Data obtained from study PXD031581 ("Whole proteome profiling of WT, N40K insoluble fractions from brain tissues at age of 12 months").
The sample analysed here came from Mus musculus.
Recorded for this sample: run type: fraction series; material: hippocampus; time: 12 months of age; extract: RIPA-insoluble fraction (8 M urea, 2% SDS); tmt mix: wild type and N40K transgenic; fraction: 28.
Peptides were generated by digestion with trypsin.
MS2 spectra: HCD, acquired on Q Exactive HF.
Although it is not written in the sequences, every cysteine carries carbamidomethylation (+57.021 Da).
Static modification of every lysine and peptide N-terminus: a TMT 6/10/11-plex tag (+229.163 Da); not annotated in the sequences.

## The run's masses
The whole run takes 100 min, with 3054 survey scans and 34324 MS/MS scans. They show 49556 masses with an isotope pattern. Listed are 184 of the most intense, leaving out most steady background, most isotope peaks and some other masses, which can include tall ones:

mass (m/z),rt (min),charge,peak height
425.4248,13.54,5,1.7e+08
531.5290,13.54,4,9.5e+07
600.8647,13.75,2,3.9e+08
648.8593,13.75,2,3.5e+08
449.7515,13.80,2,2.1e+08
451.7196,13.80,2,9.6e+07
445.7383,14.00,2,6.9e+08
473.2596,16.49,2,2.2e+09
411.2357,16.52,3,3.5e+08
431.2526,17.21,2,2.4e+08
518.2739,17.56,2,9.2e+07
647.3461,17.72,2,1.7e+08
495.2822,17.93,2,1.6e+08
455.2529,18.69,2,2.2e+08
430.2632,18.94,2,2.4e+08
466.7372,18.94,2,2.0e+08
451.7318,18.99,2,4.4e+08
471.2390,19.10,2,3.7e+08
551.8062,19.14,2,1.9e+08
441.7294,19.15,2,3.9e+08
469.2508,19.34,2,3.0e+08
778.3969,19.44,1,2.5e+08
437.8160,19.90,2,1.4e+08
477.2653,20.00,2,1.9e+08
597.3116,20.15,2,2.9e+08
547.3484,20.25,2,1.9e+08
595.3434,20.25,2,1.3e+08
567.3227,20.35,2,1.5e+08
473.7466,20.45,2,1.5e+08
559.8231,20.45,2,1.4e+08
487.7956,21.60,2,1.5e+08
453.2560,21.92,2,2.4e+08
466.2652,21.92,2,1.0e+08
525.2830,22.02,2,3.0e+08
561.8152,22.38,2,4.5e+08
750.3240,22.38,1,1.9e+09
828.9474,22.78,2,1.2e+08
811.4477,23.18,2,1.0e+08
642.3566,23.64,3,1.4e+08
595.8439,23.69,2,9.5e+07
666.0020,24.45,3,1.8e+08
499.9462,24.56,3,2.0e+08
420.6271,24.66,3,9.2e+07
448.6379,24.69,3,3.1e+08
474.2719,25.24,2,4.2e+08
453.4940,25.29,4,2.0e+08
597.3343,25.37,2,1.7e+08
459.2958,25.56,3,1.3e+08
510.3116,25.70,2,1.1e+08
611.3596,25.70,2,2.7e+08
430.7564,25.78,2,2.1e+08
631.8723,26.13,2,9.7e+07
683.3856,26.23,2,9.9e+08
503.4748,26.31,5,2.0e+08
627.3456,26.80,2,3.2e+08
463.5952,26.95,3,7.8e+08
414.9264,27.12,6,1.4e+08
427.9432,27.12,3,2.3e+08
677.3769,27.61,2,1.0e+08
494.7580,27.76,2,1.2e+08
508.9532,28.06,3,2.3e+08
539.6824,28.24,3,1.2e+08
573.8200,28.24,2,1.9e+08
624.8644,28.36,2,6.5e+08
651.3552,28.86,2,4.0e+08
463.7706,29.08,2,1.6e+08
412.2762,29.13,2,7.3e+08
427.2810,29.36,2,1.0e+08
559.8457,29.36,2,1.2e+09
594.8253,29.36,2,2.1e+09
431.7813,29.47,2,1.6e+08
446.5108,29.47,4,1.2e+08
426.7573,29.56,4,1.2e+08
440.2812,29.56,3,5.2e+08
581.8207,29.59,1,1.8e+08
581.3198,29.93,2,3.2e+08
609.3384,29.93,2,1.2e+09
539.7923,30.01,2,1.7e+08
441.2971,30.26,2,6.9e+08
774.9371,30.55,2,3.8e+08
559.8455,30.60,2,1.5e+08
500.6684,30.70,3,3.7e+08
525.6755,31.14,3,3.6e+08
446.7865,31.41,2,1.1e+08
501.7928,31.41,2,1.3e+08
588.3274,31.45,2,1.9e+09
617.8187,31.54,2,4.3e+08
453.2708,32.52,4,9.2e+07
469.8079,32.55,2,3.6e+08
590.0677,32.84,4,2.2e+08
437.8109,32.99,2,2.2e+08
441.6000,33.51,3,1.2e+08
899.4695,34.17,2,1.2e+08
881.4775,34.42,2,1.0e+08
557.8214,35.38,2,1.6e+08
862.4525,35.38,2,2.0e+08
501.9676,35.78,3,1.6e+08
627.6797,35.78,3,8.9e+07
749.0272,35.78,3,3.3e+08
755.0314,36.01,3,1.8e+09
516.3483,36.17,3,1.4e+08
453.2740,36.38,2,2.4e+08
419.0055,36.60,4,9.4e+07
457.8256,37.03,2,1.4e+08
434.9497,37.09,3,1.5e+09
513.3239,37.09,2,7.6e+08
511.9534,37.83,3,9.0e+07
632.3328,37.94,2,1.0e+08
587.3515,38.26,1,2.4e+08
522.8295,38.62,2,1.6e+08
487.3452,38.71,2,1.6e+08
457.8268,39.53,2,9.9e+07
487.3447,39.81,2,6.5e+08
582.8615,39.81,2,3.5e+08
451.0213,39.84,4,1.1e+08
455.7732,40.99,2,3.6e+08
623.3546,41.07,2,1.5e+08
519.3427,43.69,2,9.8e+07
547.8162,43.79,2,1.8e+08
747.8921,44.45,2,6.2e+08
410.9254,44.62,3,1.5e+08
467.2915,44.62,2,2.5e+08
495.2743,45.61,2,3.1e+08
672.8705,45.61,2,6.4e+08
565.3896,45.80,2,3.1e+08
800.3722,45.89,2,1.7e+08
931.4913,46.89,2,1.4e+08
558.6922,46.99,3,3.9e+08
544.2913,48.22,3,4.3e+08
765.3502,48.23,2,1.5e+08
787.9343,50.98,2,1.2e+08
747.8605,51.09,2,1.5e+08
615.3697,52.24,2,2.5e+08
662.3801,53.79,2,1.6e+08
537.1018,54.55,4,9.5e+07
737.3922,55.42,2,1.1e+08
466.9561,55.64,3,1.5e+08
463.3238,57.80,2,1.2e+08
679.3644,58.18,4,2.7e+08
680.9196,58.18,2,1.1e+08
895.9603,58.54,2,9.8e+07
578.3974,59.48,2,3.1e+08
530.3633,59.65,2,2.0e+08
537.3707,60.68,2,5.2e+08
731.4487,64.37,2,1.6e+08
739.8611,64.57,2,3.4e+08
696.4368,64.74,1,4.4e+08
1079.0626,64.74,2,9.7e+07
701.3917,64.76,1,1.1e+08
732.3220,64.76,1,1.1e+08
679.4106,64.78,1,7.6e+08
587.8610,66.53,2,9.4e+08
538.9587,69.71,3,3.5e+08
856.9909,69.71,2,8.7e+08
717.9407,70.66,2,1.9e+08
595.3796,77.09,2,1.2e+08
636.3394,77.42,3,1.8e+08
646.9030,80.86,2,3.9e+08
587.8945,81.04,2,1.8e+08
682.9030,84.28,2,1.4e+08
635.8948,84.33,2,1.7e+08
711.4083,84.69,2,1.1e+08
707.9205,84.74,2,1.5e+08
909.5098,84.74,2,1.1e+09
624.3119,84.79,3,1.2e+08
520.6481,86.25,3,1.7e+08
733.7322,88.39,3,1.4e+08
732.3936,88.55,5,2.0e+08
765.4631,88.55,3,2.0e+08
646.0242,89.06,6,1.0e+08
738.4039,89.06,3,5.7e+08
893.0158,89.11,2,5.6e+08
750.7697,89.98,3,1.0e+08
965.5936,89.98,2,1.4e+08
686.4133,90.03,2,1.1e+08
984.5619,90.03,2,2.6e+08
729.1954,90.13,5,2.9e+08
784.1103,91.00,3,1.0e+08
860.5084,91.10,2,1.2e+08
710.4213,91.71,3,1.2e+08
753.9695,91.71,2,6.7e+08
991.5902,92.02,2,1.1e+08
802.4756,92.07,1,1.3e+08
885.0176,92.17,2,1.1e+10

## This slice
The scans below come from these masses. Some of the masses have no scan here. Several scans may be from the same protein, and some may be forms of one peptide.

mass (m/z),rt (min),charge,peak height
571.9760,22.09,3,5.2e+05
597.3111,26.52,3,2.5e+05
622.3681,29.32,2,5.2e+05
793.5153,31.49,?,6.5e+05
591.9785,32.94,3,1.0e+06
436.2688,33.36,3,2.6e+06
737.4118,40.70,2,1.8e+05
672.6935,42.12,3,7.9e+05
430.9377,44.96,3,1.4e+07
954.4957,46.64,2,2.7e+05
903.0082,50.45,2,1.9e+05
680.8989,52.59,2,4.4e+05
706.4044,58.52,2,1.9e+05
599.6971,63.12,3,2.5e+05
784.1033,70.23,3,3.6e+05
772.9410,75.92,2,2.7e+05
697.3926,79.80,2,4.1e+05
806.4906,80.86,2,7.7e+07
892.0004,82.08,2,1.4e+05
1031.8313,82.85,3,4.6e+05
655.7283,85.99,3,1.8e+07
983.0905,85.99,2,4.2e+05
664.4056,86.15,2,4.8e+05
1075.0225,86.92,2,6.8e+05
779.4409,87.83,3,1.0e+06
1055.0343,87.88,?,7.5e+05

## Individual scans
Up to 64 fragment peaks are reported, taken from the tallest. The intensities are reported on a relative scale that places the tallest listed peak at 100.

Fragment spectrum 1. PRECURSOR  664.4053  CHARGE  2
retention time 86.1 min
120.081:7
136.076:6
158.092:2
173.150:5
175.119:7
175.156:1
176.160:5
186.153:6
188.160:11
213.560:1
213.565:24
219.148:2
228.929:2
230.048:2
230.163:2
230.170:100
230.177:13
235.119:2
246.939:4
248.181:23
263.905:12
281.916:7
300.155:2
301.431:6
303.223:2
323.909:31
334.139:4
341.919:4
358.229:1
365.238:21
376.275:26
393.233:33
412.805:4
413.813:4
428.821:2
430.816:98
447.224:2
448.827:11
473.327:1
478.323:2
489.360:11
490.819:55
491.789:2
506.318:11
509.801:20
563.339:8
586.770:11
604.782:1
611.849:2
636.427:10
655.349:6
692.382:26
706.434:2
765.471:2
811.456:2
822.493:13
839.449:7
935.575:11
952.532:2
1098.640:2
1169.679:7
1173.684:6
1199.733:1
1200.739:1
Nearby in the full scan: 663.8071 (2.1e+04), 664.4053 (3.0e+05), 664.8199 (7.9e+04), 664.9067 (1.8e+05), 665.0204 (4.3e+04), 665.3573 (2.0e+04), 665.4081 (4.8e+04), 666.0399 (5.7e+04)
Matches:
  YLGEFLK (99%)
Source protein: Hdc homolog, cell cycle regulator (Heca, Q3V1N5)
Fragment annotation: 376.275 [y_1+], 489.360 [y_2+], 636.427 [y_3+], 765.471 [y_4+], 822.493 [y_5+], 935.575 [y_6+], 393.233 [b_1+], 506.318 [b_2+], 563.339 [b_3+], 692.382 [b_4+], 839.449 [b_5+], 952.532 [b_6+], 365.238 [a_1+], 478.323 [a_2+], 811.456 [a_5+], 300.155 [int LGE], 334.139 [int GEF], 447.224 [int LGEF], 120.081 [Imm-F], 136.076 [Imm-Y], 230.170 [cleaved tag]

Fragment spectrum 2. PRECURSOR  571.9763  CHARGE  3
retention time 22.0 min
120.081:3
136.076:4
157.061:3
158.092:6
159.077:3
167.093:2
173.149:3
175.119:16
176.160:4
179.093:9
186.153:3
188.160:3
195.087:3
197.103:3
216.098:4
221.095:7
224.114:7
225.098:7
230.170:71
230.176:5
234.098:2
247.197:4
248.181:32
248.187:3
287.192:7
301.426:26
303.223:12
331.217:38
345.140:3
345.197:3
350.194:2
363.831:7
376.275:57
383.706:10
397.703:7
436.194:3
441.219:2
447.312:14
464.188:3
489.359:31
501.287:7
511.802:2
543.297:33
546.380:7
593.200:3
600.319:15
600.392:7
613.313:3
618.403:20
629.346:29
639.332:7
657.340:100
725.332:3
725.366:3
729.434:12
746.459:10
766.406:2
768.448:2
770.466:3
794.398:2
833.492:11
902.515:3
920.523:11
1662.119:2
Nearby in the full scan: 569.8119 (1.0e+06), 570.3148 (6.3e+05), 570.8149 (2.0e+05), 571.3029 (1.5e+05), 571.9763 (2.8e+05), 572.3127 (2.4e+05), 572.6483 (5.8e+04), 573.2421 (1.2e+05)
Matches:
  TPDGGHSSQEIK (99%)
Source protein: Rap1 GTPase-activating protein 2 (Rap1gap2, Q5SVL6)
Fragment annotation: 376.275 [y_1+], 489.359 [y_2+], 618.403 [y_3+], 746.459 [y_4+], 833.492 [y_5+], 920.523 [y_6+], 331.217 [b_1+], 543.297 [b_3+], 600.319 [b_4+], 657.340 [b_5+], 794.398 [b_6+], 397.703 [b_6++], 441.219 [b_7++], 600.392 [y_3-H2O+], 729.434 [y_4-NH3+], 902.515 [y_6-H2O+], 639.332 [b_5-H2O+], 303.223 [a_1+], 629.346 [a_5+], 766.406 [a_6+], 167.093 [int GH-CO], 195.087 [int GH], 197.103 [int HS-CO], 216.098 [int SQ], 225.098 [int HS], 345.140 [int SQE], 464.188 [int PDGGH], 230.170 [cleaved tag]

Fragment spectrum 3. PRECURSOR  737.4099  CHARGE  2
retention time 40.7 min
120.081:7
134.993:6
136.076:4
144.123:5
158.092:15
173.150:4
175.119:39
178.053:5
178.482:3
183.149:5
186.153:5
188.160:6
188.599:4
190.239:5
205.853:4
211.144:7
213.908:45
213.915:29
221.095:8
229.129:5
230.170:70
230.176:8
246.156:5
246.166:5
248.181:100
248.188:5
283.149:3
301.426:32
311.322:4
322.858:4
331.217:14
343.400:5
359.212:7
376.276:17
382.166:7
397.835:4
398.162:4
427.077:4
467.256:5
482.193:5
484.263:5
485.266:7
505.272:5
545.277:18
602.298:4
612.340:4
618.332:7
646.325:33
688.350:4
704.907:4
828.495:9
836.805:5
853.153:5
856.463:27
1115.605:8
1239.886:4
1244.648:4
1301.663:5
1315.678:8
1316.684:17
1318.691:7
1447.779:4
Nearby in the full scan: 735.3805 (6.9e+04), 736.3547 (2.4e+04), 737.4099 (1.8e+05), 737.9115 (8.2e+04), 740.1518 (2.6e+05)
Matches:
  EGETPLLTASAR (99%)
Source protein: Death-associated protein kinase 1 (Dapk1, Q80YE7)
Fragment annotation: 175.119 [y_1+], 246.156 [y_2+], 505.272 [y_5+], 828.495 [y_8+], 1115.605 [y_11+], 359.212 [b_1+], 545.277 [b_3+], 646.325 [b_4+], 856.463 [b_6+], 158.092 [y_1-NH3+], 229.129 [y_2-NH3+], 331.217 [a_1+], 618.332 [a_4+], 230.170 [cleaved tag]

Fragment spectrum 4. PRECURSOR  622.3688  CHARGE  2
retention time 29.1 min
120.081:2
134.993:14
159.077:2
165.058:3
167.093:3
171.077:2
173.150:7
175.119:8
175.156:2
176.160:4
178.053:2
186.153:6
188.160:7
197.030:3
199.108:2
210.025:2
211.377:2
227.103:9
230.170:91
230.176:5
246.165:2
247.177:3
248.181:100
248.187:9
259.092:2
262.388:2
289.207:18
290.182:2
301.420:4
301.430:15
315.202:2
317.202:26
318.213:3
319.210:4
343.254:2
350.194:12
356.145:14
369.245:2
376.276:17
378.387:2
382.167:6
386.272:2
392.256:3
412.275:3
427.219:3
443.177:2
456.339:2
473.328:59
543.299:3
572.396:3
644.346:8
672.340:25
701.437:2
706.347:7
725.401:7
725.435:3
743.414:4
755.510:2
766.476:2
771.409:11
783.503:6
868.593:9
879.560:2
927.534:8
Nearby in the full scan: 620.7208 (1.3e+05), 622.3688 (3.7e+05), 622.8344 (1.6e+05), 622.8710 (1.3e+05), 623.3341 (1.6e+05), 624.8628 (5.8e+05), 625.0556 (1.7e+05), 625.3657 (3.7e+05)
Matches:
  SPEEVPK (98%)
Source protein: Liprin-beta-2 (Ppfibp2, O35711) (or a close relative)
Fragment annotation: 376.276 [y_1+], 473.328 [y_2+], 572.396 [y_3+], 701.437 [y_4+], 927.534 [y_6+], 317.202 [b_1+], 543.299 [b_3+], 672.340 [b_4+], 771.409 [b_5+], 289.207 [a_1+], 644.346 [a_4+], 743.414 [a_5+], 356.145 [int PEE], 230.170 [cleaved tag]

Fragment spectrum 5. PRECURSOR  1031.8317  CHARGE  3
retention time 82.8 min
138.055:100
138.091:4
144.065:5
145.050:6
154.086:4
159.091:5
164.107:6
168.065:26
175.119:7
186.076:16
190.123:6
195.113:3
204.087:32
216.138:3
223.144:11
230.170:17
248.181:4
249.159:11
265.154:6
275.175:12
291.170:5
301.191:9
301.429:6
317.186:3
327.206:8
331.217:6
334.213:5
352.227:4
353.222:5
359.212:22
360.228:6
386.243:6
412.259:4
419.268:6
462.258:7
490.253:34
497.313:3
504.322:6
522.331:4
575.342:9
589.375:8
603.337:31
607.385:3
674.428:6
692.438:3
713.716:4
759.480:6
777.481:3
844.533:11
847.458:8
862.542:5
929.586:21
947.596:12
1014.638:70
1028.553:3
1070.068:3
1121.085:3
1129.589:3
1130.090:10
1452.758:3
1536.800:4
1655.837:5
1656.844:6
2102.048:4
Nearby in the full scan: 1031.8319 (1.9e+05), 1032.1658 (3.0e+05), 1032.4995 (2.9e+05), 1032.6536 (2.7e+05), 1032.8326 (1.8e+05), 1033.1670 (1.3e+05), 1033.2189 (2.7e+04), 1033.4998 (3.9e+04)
Matches: not identified

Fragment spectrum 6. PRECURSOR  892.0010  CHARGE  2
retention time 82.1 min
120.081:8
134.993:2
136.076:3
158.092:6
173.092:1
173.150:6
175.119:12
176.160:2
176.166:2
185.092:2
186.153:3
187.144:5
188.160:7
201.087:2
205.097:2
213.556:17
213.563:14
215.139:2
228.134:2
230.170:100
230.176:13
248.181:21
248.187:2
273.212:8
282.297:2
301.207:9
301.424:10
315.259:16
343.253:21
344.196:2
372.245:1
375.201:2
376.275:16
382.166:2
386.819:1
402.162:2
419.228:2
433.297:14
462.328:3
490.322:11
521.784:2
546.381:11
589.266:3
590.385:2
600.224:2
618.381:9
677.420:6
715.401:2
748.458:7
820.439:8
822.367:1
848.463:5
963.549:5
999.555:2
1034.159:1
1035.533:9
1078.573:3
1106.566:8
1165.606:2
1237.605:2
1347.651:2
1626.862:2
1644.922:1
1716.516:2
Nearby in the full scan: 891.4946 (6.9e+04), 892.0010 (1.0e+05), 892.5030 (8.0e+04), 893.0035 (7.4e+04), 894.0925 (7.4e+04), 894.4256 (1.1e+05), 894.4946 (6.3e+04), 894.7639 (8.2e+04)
Matches:
  LFQSDTNAMLGK (90%)
Source protein: YEATS domain-containing protein 4 (Yeats4, Q9CR11)
Fragment annotation: 376.275 [y_1+], 433.297 [y_2+], 546.381 [y_3+], 677.420 [y_4+], 748.458 [y_5+], 963.549 [y_7+], 1078.573 [y_8+], 1165.606 [y_9+], 343.253 [b_1+], 490.322 [b_2+], 618.381 [b_3+], 820.439 [b_5+], 1035.533 [b_7+], 1106.566 [b_8+], 1237.605 [b_9+], 315.259 [a_1+], 462.328 [a_2+], 590.385 [a_3+], 402.162 [int DTNA], 120.081 [Imm-F], 230.170 [cleaved tag]

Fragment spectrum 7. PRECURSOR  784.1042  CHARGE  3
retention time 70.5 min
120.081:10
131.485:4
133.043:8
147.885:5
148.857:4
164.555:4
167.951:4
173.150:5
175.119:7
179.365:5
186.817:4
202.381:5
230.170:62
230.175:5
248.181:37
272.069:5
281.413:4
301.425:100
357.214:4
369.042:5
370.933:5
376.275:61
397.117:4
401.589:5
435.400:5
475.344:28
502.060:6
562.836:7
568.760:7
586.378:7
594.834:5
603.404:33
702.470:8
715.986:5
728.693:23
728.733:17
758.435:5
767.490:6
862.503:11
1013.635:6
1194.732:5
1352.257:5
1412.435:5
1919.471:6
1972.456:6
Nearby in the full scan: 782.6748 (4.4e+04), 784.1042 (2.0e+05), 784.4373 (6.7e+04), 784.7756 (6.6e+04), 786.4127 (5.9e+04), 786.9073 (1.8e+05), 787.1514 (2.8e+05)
Matches:
  RVGDTLLGM(ox)ATQCVQVK (90%)
Source protein: Protein argonaute-1 (Ago1, Q8CJG1) (or a close relative)
Fragment annotation: 376.275 [y_1+], 475.344 [y_2+], 603.404 [y_3+], 702.470 [y_4+], 862.503 [y_5+], 758.435 [b_5+], 594.834 [b_9++], 586.378 [y_3-NH3+], 133.043 [Imm-C(cam)], 230.170 [cleaved tag]

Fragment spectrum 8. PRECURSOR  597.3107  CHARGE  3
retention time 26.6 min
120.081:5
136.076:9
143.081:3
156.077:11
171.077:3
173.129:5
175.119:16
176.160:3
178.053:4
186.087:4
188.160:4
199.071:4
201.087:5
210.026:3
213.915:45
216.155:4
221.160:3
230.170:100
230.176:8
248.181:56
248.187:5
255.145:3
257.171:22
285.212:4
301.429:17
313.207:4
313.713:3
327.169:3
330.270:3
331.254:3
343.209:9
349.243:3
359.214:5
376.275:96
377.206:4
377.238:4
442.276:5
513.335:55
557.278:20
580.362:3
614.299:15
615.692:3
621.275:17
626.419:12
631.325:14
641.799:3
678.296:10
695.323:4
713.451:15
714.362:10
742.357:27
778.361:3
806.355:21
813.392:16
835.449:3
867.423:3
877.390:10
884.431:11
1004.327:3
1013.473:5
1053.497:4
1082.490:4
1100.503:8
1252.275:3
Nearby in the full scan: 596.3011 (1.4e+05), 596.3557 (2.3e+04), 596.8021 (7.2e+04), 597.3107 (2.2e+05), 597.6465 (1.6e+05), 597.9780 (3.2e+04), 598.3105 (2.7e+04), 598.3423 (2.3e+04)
Matches:
  M(ox)EDGQAAESLHK (99%)
Source protein: Neurofibromin (Nf1, Q04690)
Fragment annotation: 376.275 [y_1+], 513.335 [y_2+], 257.171 [y_2++], 626.419 [y_3+], 313.713 [y_3++], 713.451 [y_4+], 377.206 [b_1+], 621.275 [b_3+], 678.296 [b_4+], 806.355 [b_5+], 877.390 [b_6+], 557.278 [b_3-CH4SO+], 614.299 [b_4-CH4SO+], 742.357 [b_5-CH4SO+], 813.392 [b_6-CH4SO+], 884.431 [b_7-CH4SO+], 1013.473 [b_8-CH4SO+], 1100.503 [b_9-CH4SO+], 778.361 [a_5+], 230.170 [cleaved tag]

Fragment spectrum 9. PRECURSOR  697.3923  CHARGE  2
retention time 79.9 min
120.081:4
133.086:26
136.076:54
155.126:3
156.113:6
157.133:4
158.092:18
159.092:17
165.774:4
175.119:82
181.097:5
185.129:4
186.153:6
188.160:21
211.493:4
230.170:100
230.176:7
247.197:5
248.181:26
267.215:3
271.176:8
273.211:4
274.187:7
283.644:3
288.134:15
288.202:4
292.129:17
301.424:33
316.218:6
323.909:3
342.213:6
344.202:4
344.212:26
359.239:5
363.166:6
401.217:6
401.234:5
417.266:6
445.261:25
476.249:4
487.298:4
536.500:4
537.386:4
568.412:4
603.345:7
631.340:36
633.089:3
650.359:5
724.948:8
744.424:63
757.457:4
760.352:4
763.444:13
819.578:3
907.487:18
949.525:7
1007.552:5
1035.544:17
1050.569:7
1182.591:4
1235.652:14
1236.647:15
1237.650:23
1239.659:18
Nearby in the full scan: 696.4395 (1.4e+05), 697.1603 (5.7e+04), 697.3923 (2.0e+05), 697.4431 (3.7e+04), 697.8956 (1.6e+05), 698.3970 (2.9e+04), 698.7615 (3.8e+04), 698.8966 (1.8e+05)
Matches:
  NTWLYQALR (99%)
Source protein: C-terminal-binding protein 2 (Ctbp2, P56546)
Fragment annotation: 175.119 [y_1+], 288.202 [y_2+], 359.239 [y_3+], 487.298 [y_4+], 650.359 [y_5+], 763.444 [y_6+], 949.525 [y_7+], 1050.569 [y_8+], 344.212 [b_1+], 445.261 [b_2+], 631.340 [b_3+], 744.424 [b_4+], 907.487 [b_5+], 1035.544 [b_6+], 158.092 [y_1-NH3+], 271.176 [y_2-NH3+], 342.213 [y_3-NH3+], 316.218 [a_1+], 417.266 [a_2+], 603.345 [a_3+], 1007.552 [a_6+], 157.133 [int AL-CO], 185.129 [int AL], 288.134 [int TW], 292.129 [int YQ], 363.166 [int YQA], 401.217 [int TWL], 476.249 [int LYQA], 136.076 [Imm-Y], 159.092 [Imm-W], 230.170 [cleaved tag]

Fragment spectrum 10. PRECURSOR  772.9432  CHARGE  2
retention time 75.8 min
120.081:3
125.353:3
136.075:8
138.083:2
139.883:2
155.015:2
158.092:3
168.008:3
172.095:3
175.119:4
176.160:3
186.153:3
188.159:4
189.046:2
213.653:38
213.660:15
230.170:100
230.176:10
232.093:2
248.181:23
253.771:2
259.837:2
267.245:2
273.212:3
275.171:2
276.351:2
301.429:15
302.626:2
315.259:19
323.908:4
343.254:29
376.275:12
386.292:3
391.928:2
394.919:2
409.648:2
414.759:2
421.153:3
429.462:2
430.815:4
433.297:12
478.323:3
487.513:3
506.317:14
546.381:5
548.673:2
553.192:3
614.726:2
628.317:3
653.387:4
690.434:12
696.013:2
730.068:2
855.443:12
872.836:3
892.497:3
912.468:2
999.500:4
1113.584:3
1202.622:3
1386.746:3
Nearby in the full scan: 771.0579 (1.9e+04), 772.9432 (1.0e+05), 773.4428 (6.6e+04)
Matches:
  LYFSDGSLGK (99%)
Source protein: Low-density lipoprotein receptor-related protein 1B (Lrp1b, Q9JI18)
Fragment annotation: 376.275 [y_1+], 433.297 [y_2+], 546.381 [y_3+], 690.434 [y_5+], 892.497 [y_7+], 1202.622 [y_9+], 343.254 [b_1+], 506.317 [b_2+], 653.387 [b_3+], 855.443 [b_5+], 912.468 [b_6+], 999.500 [b_7+], 315.259 [a_1+], 478.323 [a_2+], 120.081 [Imm-F], 136.075 [Imm-Y], 230.170 [cleaved tag]

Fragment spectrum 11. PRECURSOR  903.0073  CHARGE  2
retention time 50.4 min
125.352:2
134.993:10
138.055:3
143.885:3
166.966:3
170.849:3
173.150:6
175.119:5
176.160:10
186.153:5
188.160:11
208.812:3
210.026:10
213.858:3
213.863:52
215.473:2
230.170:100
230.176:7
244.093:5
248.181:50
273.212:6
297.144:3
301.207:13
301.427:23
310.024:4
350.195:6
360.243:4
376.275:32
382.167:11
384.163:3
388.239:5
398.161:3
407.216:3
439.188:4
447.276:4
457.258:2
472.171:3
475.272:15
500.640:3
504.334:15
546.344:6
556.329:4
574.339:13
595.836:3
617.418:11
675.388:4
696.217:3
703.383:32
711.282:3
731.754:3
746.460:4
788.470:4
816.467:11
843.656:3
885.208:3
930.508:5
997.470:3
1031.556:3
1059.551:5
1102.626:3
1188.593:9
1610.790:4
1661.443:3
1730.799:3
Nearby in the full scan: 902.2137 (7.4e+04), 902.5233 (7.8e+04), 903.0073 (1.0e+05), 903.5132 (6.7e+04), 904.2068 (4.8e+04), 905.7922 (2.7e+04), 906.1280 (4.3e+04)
Matches:
  ASSVEINEEIQK (99%)
Source protein: Heparan-sulfate 6-O-sulfotransferase 2 (Hs6st2, Q80UW0)
Fragment annotation: 376.275 [y_1+], 504.334 [y_2+], 617.418 [y_3+], 746.460 [y_4+], 1102.626 [y_7+], 301.207 [b_1+], 388.239 [b_2+], 475.272 [b_3+], 574.339 [b_4+], 703.383 [b_5+], 816.467 [b_6+], 930.508 [b_7+], 1059.551 [b_8+], 1188.593 [b_9+], 457.258 [b_3-H2O+], 556.329 [b_4-H2O+], 273.212 [a_1+], 360.243 [a_2+], 447.276 [a_3+], 546.344 [a_4+], 675.388 [a_5+], 788.470 [a_6+], 1031.556 [a_8+], 230.170 [cleaved tag]

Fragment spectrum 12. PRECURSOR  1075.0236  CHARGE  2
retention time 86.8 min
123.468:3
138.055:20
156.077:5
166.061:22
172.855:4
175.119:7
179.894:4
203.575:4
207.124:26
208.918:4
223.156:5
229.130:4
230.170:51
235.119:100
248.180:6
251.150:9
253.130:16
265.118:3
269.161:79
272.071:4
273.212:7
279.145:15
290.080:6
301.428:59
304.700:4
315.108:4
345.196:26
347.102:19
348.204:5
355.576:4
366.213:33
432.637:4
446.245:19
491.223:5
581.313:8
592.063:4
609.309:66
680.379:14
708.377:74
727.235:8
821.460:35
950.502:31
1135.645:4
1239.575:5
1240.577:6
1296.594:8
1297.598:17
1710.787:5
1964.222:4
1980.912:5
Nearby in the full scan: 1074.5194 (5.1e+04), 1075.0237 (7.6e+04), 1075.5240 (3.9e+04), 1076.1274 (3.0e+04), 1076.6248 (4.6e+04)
Matches:
  DTYVIECEGIGMANPHL via the M+1 peak (99%)
Source protein: RNA 3'-terminal phosphate cyclase (RtcA, Q9D7H3)
Fragment annotation: 269.161 [y_2+], 366.213 [y_3+], 345.196 [b_1+], 446.245 [b_2+], 609.309 [b_3+], 708.377 [b_4+], 821.460 [b_5+], 950.502 [b_6+], 1239.575 [b_8+], 1296.594 [b_9+], 251.150 [y_2-H2O+], 348.204 [y_3-H2O+], 581.313 [a_3+], 680.379 [a_4+], 207.124 [int PH-CO], 235.119 [int PH], 265.118 [int TY], 272.071 [int EC-H2O], 290.080 [int EC], 347.102 [int CEG], 230.170 [cleaved tag], 1240.577 [b_8+ M+1], 1297.598 [b_9+ M+1]

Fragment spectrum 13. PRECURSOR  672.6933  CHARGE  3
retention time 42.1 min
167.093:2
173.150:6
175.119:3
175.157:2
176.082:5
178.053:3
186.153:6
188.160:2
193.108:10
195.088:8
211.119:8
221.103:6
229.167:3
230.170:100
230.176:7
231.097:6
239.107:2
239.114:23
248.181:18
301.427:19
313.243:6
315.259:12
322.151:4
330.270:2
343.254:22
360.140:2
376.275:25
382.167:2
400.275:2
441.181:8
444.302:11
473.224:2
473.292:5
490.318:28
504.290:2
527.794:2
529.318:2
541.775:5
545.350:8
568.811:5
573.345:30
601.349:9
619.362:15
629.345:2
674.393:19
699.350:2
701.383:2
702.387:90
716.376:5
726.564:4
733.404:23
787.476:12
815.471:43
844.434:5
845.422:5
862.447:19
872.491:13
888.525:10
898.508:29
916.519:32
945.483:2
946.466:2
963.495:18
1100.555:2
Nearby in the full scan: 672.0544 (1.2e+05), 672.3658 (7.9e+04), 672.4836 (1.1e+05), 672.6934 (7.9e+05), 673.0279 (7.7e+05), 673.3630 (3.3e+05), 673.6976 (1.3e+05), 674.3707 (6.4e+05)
Matches:
  LTEELTHTENENK (99%)
Source protein: Centrosomal protein of 128 kDa (Cep128, Q8BI22)
Fragment annotation: 376.275 [y_1+], 490.318 [y_2+], 619.362 [y_3+], 733.404 [y_4+], 862.447 [y_5+], 963.495 [y_6+], 1100.555 [y_7+], 343.254 [b_1+], 444.302 [b_2+], 573.345 [b_3+], 702.387 [b_4+], 815.471 [b_5+], 916.519 [b_6+], 473.292 [y_2-NH3+], 601.349 [y_3-H2O+], 716.376 [y_4-NH3+], 844.434 [y_5-H2O+], 845.422 [y_5-NH3+], 945.483 [y_6-H2O+], 946.466 [y_6-NH3+], 541.775 [y_7-H2O++], 898.508 [b_6-H2O+], 568.811 [b_8-H2O++], 315.259 [a_1+], 545.350 [a_3+], 674.393 [a_4+], 787.476 [a_5+], 888.525 [a_6+], 211.119 [int TH-CO], 221.103 [int TH-H2O], 231.097 [int TE], 239.114 [int TH], 360.140 [int TEE], 473.224 [int TEEL], 230.170 [cleaved tag]

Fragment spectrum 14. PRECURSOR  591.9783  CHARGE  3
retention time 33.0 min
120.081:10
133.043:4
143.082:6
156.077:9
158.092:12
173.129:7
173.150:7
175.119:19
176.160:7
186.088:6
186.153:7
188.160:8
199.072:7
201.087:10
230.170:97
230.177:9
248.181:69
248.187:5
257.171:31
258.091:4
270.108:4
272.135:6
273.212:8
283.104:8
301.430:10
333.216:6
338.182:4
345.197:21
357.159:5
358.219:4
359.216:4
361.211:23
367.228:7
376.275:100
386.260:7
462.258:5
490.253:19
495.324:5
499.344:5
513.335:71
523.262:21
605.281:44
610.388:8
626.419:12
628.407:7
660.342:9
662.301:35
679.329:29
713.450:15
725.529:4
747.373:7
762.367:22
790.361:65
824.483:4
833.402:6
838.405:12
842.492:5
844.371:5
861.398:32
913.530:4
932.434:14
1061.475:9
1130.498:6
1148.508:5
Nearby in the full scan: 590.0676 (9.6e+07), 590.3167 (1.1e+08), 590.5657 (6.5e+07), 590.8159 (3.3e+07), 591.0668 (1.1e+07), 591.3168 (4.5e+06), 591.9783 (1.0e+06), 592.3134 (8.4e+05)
Compared with scan 8, the neutral mass is about 16.00 Da lighter. The peaks in common include that scan's y_1+, y_2+, y_2++, y_3+ and y_4+. Moved by the same mass: that scan's b_1+ to 361.211, b_3+ to 605.281, b_4+ to 662.301, b_5+ to 790.361, b_6+ to 861.398.
Matches:
  MEDGQAAESLHK (99%)
Source protein: Neurofibromin (Nf1, Q04690)
Fragment annotation: 376.275 [y_1+], 513.335 [y_2+], 257.171 [y_2++], 626.419 [y_3+], 713.450 [y_4+], 842.492 [y_5+], 913.530 [y_6+], 361.211 [b_1+], 490.253 [b_2+], 605.281 [b_3+], 662.301 [b_4+], 790.361 [b_5+], 861.398 [b_6+], 932.434 [b_7+], 1061.475 [b_8+], 1148.508 [b_9+], 495.324 [y_2-H2O+], 824.483 [y_5-H2O+], 844.371 [b_6-NH3+], 1130.498 [b_9-H2O+], 333.216 [a_1+], 462.258 [a_2+], 762.367 [a_5+], 833.402 [a_6+], 143.082 [int AA], 158.092 [int GQ-CO], 186.088 [int GQ], 201.087 [int AE], 338.182 [int SLH], 230.170 [cleaved tag]

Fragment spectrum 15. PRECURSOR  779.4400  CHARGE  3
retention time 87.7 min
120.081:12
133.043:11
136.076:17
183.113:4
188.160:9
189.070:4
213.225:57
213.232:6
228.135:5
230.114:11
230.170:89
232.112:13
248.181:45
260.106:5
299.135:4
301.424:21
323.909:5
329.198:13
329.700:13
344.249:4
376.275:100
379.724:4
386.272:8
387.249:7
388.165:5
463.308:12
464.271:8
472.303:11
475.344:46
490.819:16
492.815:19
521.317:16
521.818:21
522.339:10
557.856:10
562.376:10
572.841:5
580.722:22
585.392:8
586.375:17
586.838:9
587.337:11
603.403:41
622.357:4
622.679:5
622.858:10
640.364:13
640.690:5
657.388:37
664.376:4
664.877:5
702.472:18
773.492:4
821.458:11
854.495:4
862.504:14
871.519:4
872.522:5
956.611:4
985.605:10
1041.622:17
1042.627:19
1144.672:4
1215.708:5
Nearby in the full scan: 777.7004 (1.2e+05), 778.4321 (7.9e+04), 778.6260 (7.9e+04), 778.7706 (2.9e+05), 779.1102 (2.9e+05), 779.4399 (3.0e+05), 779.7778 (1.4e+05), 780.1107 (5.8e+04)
Matches:
  RVGDTLLGMATQCVQVK via the M+2 peak (95%)
  RVGDTLLGMATQ(deam)CVQVK via the M+1 peak (5%)
The 1 Da shift has two readings: isotope or deamidation.
Source protein: Protein argonaute-1 (Ago1, Q8CJG1) (or a close relative)
Fragment annotation under the best match: 376.275 [y_1+], 475.344 [y_2+], 603.403 [y_3+], 702.472 [y_4+], 862.504 [y_5+], 386.272 [b_1+], 657.388 [b_4+], 329.198 [b_4++], 379.724 [b_5++], 871.519 [b_6+], 1041.622 [b_8+], 521.317 [b_8++], 586.838 [b_9++], 622.357 [b_10++], 585.392 [y_3-H2O+], 586.375 [y_3-NH3+], 640.364 [b_4-NH3+], 854.495 [b_6-NH3+], 260.106 [int GMA], 388.165 [int QCV], 133.043 [Imm-C(cam)], 230.170 [cleaved tag], 329.700 [b_4++ M+1], 521.818 [b_8++ M+1], 587.337 [b_9++ M+1], 622.858 [b_10++ M+1], 872.522 [b_6+ M+1], 1042.627 [b_8+ M+1]

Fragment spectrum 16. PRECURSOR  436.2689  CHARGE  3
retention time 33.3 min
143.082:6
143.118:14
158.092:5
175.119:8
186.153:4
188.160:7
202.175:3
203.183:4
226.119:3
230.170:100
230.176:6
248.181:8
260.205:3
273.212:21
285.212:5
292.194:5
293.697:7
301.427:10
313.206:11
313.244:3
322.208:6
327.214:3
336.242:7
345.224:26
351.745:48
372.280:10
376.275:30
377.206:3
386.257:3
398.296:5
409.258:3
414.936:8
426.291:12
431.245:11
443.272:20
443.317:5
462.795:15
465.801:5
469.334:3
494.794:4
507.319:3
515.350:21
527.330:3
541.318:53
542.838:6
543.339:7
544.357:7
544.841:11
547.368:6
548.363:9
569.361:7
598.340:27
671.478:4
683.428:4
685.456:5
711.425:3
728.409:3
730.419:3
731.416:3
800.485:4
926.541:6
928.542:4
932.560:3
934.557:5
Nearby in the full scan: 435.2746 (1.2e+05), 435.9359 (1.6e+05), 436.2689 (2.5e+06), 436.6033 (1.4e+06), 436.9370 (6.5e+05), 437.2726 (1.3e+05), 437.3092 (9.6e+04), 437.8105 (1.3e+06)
Matches:
  M(ox)LDGLRK (95%)
Source protein: 116 kDa U5 small nuclear ribonucleoprotein component (Eftud2, O08810)
Fragment annotation: 376.275 [y_1+], 351.745 [y_4++], 409.258 [y_5++], 465.801 [y_6++], 377.206 [b_1+], 515.350 [y_2-NH3+], 685.456 [y_4-NH3+], 800.485 [y_5-NH3+], 426.291 [b_2-CH4SO+], 541.318 [b_3-CH4SO+], 598.340 [b_4-CH4SO+], 711.425 [b_5-CH4SO+], 414.936 [precursor-CH4SO+++], 230.170 [cleaved tag]

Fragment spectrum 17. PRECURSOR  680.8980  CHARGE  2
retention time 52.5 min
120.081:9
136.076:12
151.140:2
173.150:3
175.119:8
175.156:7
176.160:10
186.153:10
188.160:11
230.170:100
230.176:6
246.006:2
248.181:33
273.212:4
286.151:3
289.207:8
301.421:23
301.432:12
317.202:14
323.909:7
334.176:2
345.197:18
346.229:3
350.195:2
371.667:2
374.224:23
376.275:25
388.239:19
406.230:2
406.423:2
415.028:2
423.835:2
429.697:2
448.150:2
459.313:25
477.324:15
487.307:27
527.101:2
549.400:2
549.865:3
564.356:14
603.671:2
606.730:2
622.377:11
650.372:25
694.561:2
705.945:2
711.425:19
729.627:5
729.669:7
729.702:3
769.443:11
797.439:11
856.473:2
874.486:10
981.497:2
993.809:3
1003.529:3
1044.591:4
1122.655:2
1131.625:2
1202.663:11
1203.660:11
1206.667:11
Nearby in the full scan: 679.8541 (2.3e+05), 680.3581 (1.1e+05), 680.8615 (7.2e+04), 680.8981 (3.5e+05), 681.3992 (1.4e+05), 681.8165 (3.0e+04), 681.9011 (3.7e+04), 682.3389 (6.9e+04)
Matches:
  SGLYFSTK (99%)
Source protein: Growth factor receptor-bound protein 14 (Grb14, Q9JLM9)
Fragment annotation: 376.275 [y_1+], 477.324 [y_2+], 564.356 [y_3+], 711.425 [y_4+], 874.486 [y_5+], 1044.591 [y_7+], 317.202 [b_1+], 374.224 [b_2+], 487.307 [b_3+], 650.372 [b_4+], 797.439 [b_5+], 856.473 [y_5-H2O+], 289.207 [a_1+], 346.229 [a_2+], 459.313 [a_3+], 622.377 [a_4+], 769.443 [a_5+], 334.176 [int GLY], 120.081 [Imm-F], 136.076 [Imm-Y], 230.170 [cleaved tag]

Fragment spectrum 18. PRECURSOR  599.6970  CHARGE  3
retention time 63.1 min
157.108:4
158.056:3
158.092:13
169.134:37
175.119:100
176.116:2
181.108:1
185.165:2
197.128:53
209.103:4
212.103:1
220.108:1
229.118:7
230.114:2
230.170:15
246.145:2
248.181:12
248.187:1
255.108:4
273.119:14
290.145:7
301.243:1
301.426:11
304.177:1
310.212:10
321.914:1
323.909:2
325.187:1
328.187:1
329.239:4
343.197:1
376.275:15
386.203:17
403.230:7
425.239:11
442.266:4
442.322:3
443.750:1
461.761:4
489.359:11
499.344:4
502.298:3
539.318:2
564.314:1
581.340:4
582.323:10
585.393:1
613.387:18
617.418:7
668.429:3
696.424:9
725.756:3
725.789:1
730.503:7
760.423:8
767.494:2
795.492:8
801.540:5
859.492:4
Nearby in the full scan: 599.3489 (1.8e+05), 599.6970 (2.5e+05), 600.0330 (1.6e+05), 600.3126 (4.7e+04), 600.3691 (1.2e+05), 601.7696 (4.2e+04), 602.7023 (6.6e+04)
Matches:
  VLGNM(ox)VHAIQIK (99%)
Source protein: Neurofibromin (Nf1, Q04690)
Fragment annotation: 376.275 [y_1+], 489.359 [y_2+], 617.418 [y_3+], 730.503 [y_4+], 801.540 [y_5+], 329.239 [b_1+], 442.322 [b_2+], 499.344 [b_3+], 613.387 [b_4+], 760.423 [b_5+], 859.492 [b_6+], 696.424 [b_5-CH4SO+], 795.492 [b_6-CH4SO+], 582.323 [b_9-NH3++], 301.243 [a_1+], 585.393 [a_4+], 230.170 [cleaved tag]

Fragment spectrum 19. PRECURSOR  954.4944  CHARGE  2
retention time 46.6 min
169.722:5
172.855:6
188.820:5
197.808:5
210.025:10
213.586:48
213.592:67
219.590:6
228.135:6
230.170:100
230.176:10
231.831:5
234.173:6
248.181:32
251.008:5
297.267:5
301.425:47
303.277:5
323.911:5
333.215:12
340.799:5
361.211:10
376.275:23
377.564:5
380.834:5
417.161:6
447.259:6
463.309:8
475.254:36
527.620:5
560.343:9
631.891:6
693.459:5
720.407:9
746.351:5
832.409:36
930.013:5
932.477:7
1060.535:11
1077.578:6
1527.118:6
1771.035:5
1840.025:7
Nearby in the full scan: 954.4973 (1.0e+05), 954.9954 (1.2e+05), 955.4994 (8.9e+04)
Matches:
  MNIEDVQEEQSK (85%)
Source protein: Nucleolar protein 14 (Nop14, Q8R3N1)
Fragment annotation: 376.275 [y_1+], 463.309 [y_2+], 720.407 [y_4+], 361.211 [b_1+], 475.254 [b_2+], 832.409 [b_5+], 333.215 [a_1+], 447.259 [a_2+], 560.343 [a_3+], 230.170 [cleaved tag]

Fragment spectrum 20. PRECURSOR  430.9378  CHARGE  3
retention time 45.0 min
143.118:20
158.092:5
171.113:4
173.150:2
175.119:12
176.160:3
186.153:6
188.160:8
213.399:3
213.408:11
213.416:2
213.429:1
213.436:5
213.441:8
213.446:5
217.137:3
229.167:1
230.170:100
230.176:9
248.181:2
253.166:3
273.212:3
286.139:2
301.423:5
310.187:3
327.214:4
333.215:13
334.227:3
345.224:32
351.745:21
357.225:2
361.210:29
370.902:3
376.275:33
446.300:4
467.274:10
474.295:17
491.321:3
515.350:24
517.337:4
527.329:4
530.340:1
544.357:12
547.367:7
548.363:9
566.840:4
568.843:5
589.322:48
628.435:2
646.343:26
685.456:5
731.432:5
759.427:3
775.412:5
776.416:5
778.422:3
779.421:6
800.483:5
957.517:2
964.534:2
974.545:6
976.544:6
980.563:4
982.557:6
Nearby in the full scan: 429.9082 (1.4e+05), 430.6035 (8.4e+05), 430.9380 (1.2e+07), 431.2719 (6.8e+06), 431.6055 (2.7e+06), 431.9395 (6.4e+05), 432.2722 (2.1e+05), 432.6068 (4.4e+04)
Against scan 16, this peptide measures about 15.99 Da lighter. Recurring here: that scan's y_1+ and y_4++. Shifted by that mass: that scan's b_1+ to 361.210.
Matches:
  MLDGLRK (99%)
Source protein: 116 kDa U5 small nuclear ribonucleoprotein component (Eftud2, O08810)
Fragment annotation: 376.275 [y_1+], 351.745 [y_4++], 361.210 [b_1+], 474.295 [b_2+], 589.322 [b_3+], 646.343 [b_4+], 759.427 [b_5+], 515.350 [y_2-NH3+], 628.435 [y_3-NH3+], 685.456 [y_4-NH3+], 800.483 [y_5-NH3+], 333.215 [a_1+], 446.300 [a_2+], 731.432 [a_5+], 286.139 [int LDG], 327.214 [int GLR], 230.170 [cleaved tag]

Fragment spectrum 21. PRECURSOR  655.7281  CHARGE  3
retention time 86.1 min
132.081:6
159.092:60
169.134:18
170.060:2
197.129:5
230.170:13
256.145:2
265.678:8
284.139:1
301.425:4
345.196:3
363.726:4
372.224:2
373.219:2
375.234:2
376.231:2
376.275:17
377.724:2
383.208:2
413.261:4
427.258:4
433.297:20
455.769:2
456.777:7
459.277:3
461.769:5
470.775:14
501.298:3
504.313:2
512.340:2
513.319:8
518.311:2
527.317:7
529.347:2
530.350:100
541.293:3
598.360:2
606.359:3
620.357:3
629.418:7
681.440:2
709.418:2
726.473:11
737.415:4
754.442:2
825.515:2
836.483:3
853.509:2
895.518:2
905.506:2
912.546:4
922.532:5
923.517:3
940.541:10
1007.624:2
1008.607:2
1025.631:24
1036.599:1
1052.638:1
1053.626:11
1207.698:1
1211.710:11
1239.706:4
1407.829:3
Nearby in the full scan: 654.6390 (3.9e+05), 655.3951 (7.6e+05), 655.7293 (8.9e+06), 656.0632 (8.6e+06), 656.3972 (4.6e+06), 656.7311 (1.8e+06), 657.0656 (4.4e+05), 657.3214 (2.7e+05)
Matches:
  DRGPVVSLWPVPGK (99%)
Source protein: Glycerophosphocholine cholinephosphodiesterase ENPP6 (Enpp6, Q8BGN3)
Fragment annotation: 376.275 [y_1+], 433.297 [y_2+], 530.350 [y_3+], 265.678 [y_3++], 629.418 [y_4+], 726.473 [y_5+], 912.546 [y_6+], 456.777 [y_6++], 1025.631 [y_7+], 513.319 [y_7++], 345.196 [b_1+], 501.298 [b_2+], 754.442 [b_5+], 377.724 [b_5++], 853.509 [b_6+], 427.258 [b_6++], 940.541 [b_7+], 470.775 [b_7++], 1053.626 [b_8+], 527.317 [b_8++], 1239.706 [b_9+], 620.357 [b_9++], 512.340 [y_3-H2O+], 895.518 [y_6-NH3+], 1008.607 [y_7-NH3+], 541.293 [b_3-NH3+], 737.415 [b_5-NH3+], 836.483 [b_6-NH3+], 922.532 [b_7-H2O+], 923.517 [b_7-NH3+], 461.769 [b_7-H2O++], 1036.599 [b_8-NH3+], 518.311 [b_8-H2O++], 709.418 [b_11-H2O++], 825.515 [a_6+], 1211.710 [a_9+], 169.134 [int PV-CO], 197.129 [int PV], 256.145 [int WP-CO], 284.139 [int WP], 383.208 [int WPV], 159.092 [Imm-W], 230.170 [cleaved tag]

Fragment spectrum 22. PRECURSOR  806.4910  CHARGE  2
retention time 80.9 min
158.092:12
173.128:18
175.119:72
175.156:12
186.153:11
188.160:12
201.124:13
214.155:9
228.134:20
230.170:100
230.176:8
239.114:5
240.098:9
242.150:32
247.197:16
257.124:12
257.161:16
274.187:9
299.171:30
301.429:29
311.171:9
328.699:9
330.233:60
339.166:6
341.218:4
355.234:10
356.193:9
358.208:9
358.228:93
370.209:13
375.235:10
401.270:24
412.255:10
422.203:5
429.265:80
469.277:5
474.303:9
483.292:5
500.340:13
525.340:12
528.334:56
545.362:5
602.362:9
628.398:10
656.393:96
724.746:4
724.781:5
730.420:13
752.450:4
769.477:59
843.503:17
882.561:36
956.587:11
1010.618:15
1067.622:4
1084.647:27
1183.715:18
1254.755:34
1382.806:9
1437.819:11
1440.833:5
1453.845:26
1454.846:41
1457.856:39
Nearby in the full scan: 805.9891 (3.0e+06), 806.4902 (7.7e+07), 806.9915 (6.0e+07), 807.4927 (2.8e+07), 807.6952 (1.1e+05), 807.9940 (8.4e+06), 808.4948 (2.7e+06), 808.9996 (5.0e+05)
Matches:
  QAVQILQQVTVR (99%)
Source protein: Endophilin-A1 (Sh3gl2, Q62420)
Fragment annotation: 175.119 [y_1+], 274.187 [y_2+], 375.235 [y_3+], 474.303 [y_4+], 602.362 [y_5+], 730.420 [y_6+], 843.503 [y_7+], 956.587 [y_8+], 1084.647 [y_9+], 1183.715 [y_10+], 1254.755 [y_11+], 358.228 [b_1+], 429.265 [b_2+], 528.334 [b_3+], 656.393 [b_4+], 769.477 [b_5+], 882.561 [b_6+], 1010.618 [b_7+], 158.092 [y_1-NH3+], 257.161 [y_2-NH3+], 358.208 [y_3-NH3+], 1067.622 [y_9-NH3+], 752.450 [b_5-NH3+], 330.233 [a_1+], 401.270 [a_2+], 500.340 [a_3+], 628.398 [a_4+], 173.128 [int VT-CO], 201.124 [int VT], 214.155 [int QI-CO], 228.134 [int VQ], 242.150 [int QI], 257.124 [int QQ], 299.171 [int AVQ], 341.218 [int VQI], 355.234 [int QIL], 356.193 [int QQV], 370.209 [int LQQ], 412.255 [int AVQI], 469.277 [int LQQV], 483.292 [int QILQ], 230.170 [cleaved tag]

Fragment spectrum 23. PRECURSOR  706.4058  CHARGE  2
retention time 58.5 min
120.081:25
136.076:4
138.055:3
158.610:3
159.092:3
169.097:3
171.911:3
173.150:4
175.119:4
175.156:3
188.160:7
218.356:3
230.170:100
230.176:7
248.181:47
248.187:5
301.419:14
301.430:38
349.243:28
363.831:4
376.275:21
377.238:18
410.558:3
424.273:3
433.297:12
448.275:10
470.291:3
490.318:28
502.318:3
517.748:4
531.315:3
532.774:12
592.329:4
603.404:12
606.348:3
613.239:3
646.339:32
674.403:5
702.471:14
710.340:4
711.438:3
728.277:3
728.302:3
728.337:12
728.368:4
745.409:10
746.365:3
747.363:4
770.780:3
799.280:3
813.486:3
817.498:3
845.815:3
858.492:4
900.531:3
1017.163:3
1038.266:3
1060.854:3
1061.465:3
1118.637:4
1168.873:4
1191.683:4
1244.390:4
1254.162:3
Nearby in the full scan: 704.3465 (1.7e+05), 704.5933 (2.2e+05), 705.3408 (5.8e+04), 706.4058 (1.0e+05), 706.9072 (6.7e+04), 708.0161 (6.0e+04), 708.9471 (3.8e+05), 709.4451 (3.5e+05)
Matches:
  FAM(ox)DVIGGK (99%)
Source protein: Tyrosine-protein phosphatase non-receptor type 23 (Ptpn23, Q6PB44)
Fragment annotation: 376.275 [y_1+], 433.297 [y_2+], 490.318 [y_3+], 603.404 [y_4+], 702.471 [y_5+], 817.498 [y_6+], 377.238 [b_1+], 448.275 [b_2+], 710.340 [b_4+], 900.531 [y_7-CH4SO+], 531.315 [b_3-CH4SO+], 646.339 [b_4-CH4SO+], 745.409 [b_5-CH4SO+], 858.492 [b_6-CH4SO+], 349.243 [a_1+], 674.403 [precursor-CH4SO++], 120.081 [Imm-F], 230.170 [cleaved tag]

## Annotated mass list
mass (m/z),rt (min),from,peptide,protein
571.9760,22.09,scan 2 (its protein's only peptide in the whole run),TPDGGHSSQEIK,Rap1gap2 (rests on one peptide)
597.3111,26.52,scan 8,M(ox)EDGQAAESLHK,Nf1
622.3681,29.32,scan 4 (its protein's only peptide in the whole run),SPEEVPK,Ppfibp2 (or a close relative) (rests on one peptide)
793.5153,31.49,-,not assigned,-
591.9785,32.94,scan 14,MEDGQAAESLHK,Nf1
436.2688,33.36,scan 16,M(ox)LDGLRK,Eftud2
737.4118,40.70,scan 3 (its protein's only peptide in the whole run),EGETPLLTASAR,Dapk1 (rests on one peptide)
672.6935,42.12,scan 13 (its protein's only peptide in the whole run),LTEELTHTENENK,Cep128 (rests on one peptide)
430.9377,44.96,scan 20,MLDGLRK,Eftud2
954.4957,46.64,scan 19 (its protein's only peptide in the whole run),MNIEDVQEEQSK,Nop14 (rests on one peptide)
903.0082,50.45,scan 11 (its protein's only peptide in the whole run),ASSVEINEEIQK,Hs6st2 (rests on one peptide)
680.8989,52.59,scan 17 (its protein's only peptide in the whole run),SGLYFSTK,Grb14 (rests on one peptide)
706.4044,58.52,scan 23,FAM(ox)DVIGGK,Ptpn23
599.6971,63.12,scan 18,VLGNM(ox)VHAIQIK,Nf1
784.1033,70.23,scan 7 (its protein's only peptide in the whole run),RVGDTLLGM(ox)ATQCVQVK,Ago1 (or a close relative) (rests on one peptide)
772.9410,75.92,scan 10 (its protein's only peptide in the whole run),LYFSDGSLGK,Lrp1b (rests on one peptide)
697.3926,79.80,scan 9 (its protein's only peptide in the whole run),NTWLYQALR,Ctbp2 (rests on one peptide)
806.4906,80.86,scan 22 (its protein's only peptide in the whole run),QAVQILQQVTVR,Sh3gl2 (rests on one peptide)
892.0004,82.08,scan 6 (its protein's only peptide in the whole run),LFQSDTNAMLGK,Yeats4 (rests on one peptide)
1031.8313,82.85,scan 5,not assigned,-
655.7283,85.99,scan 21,DRGPVVSLWPVPGK,Enpp6
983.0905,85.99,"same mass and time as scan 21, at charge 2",DRGPVVSLWPVPGK,Enpp6
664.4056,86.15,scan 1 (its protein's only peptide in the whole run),YLGEFLK,Heca (rests on one peptide)
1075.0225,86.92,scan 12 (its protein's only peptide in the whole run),DTYVIECEGIGMANPHL via the M+1 peak,RtcA (rests on one peptide)
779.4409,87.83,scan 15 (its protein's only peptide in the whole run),RVGDTLLGMATQCVQVK via the M+2 peak,Ago1 (or a close relative) (rests on one peptide)
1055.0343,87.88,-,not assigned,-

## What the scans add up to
- Scans 8, 14 and 18: 2 peptides of Neurofibromin (Nf1, Q04690). These scans cover residues 801-812 and 1003-1014 of its 2841 residues.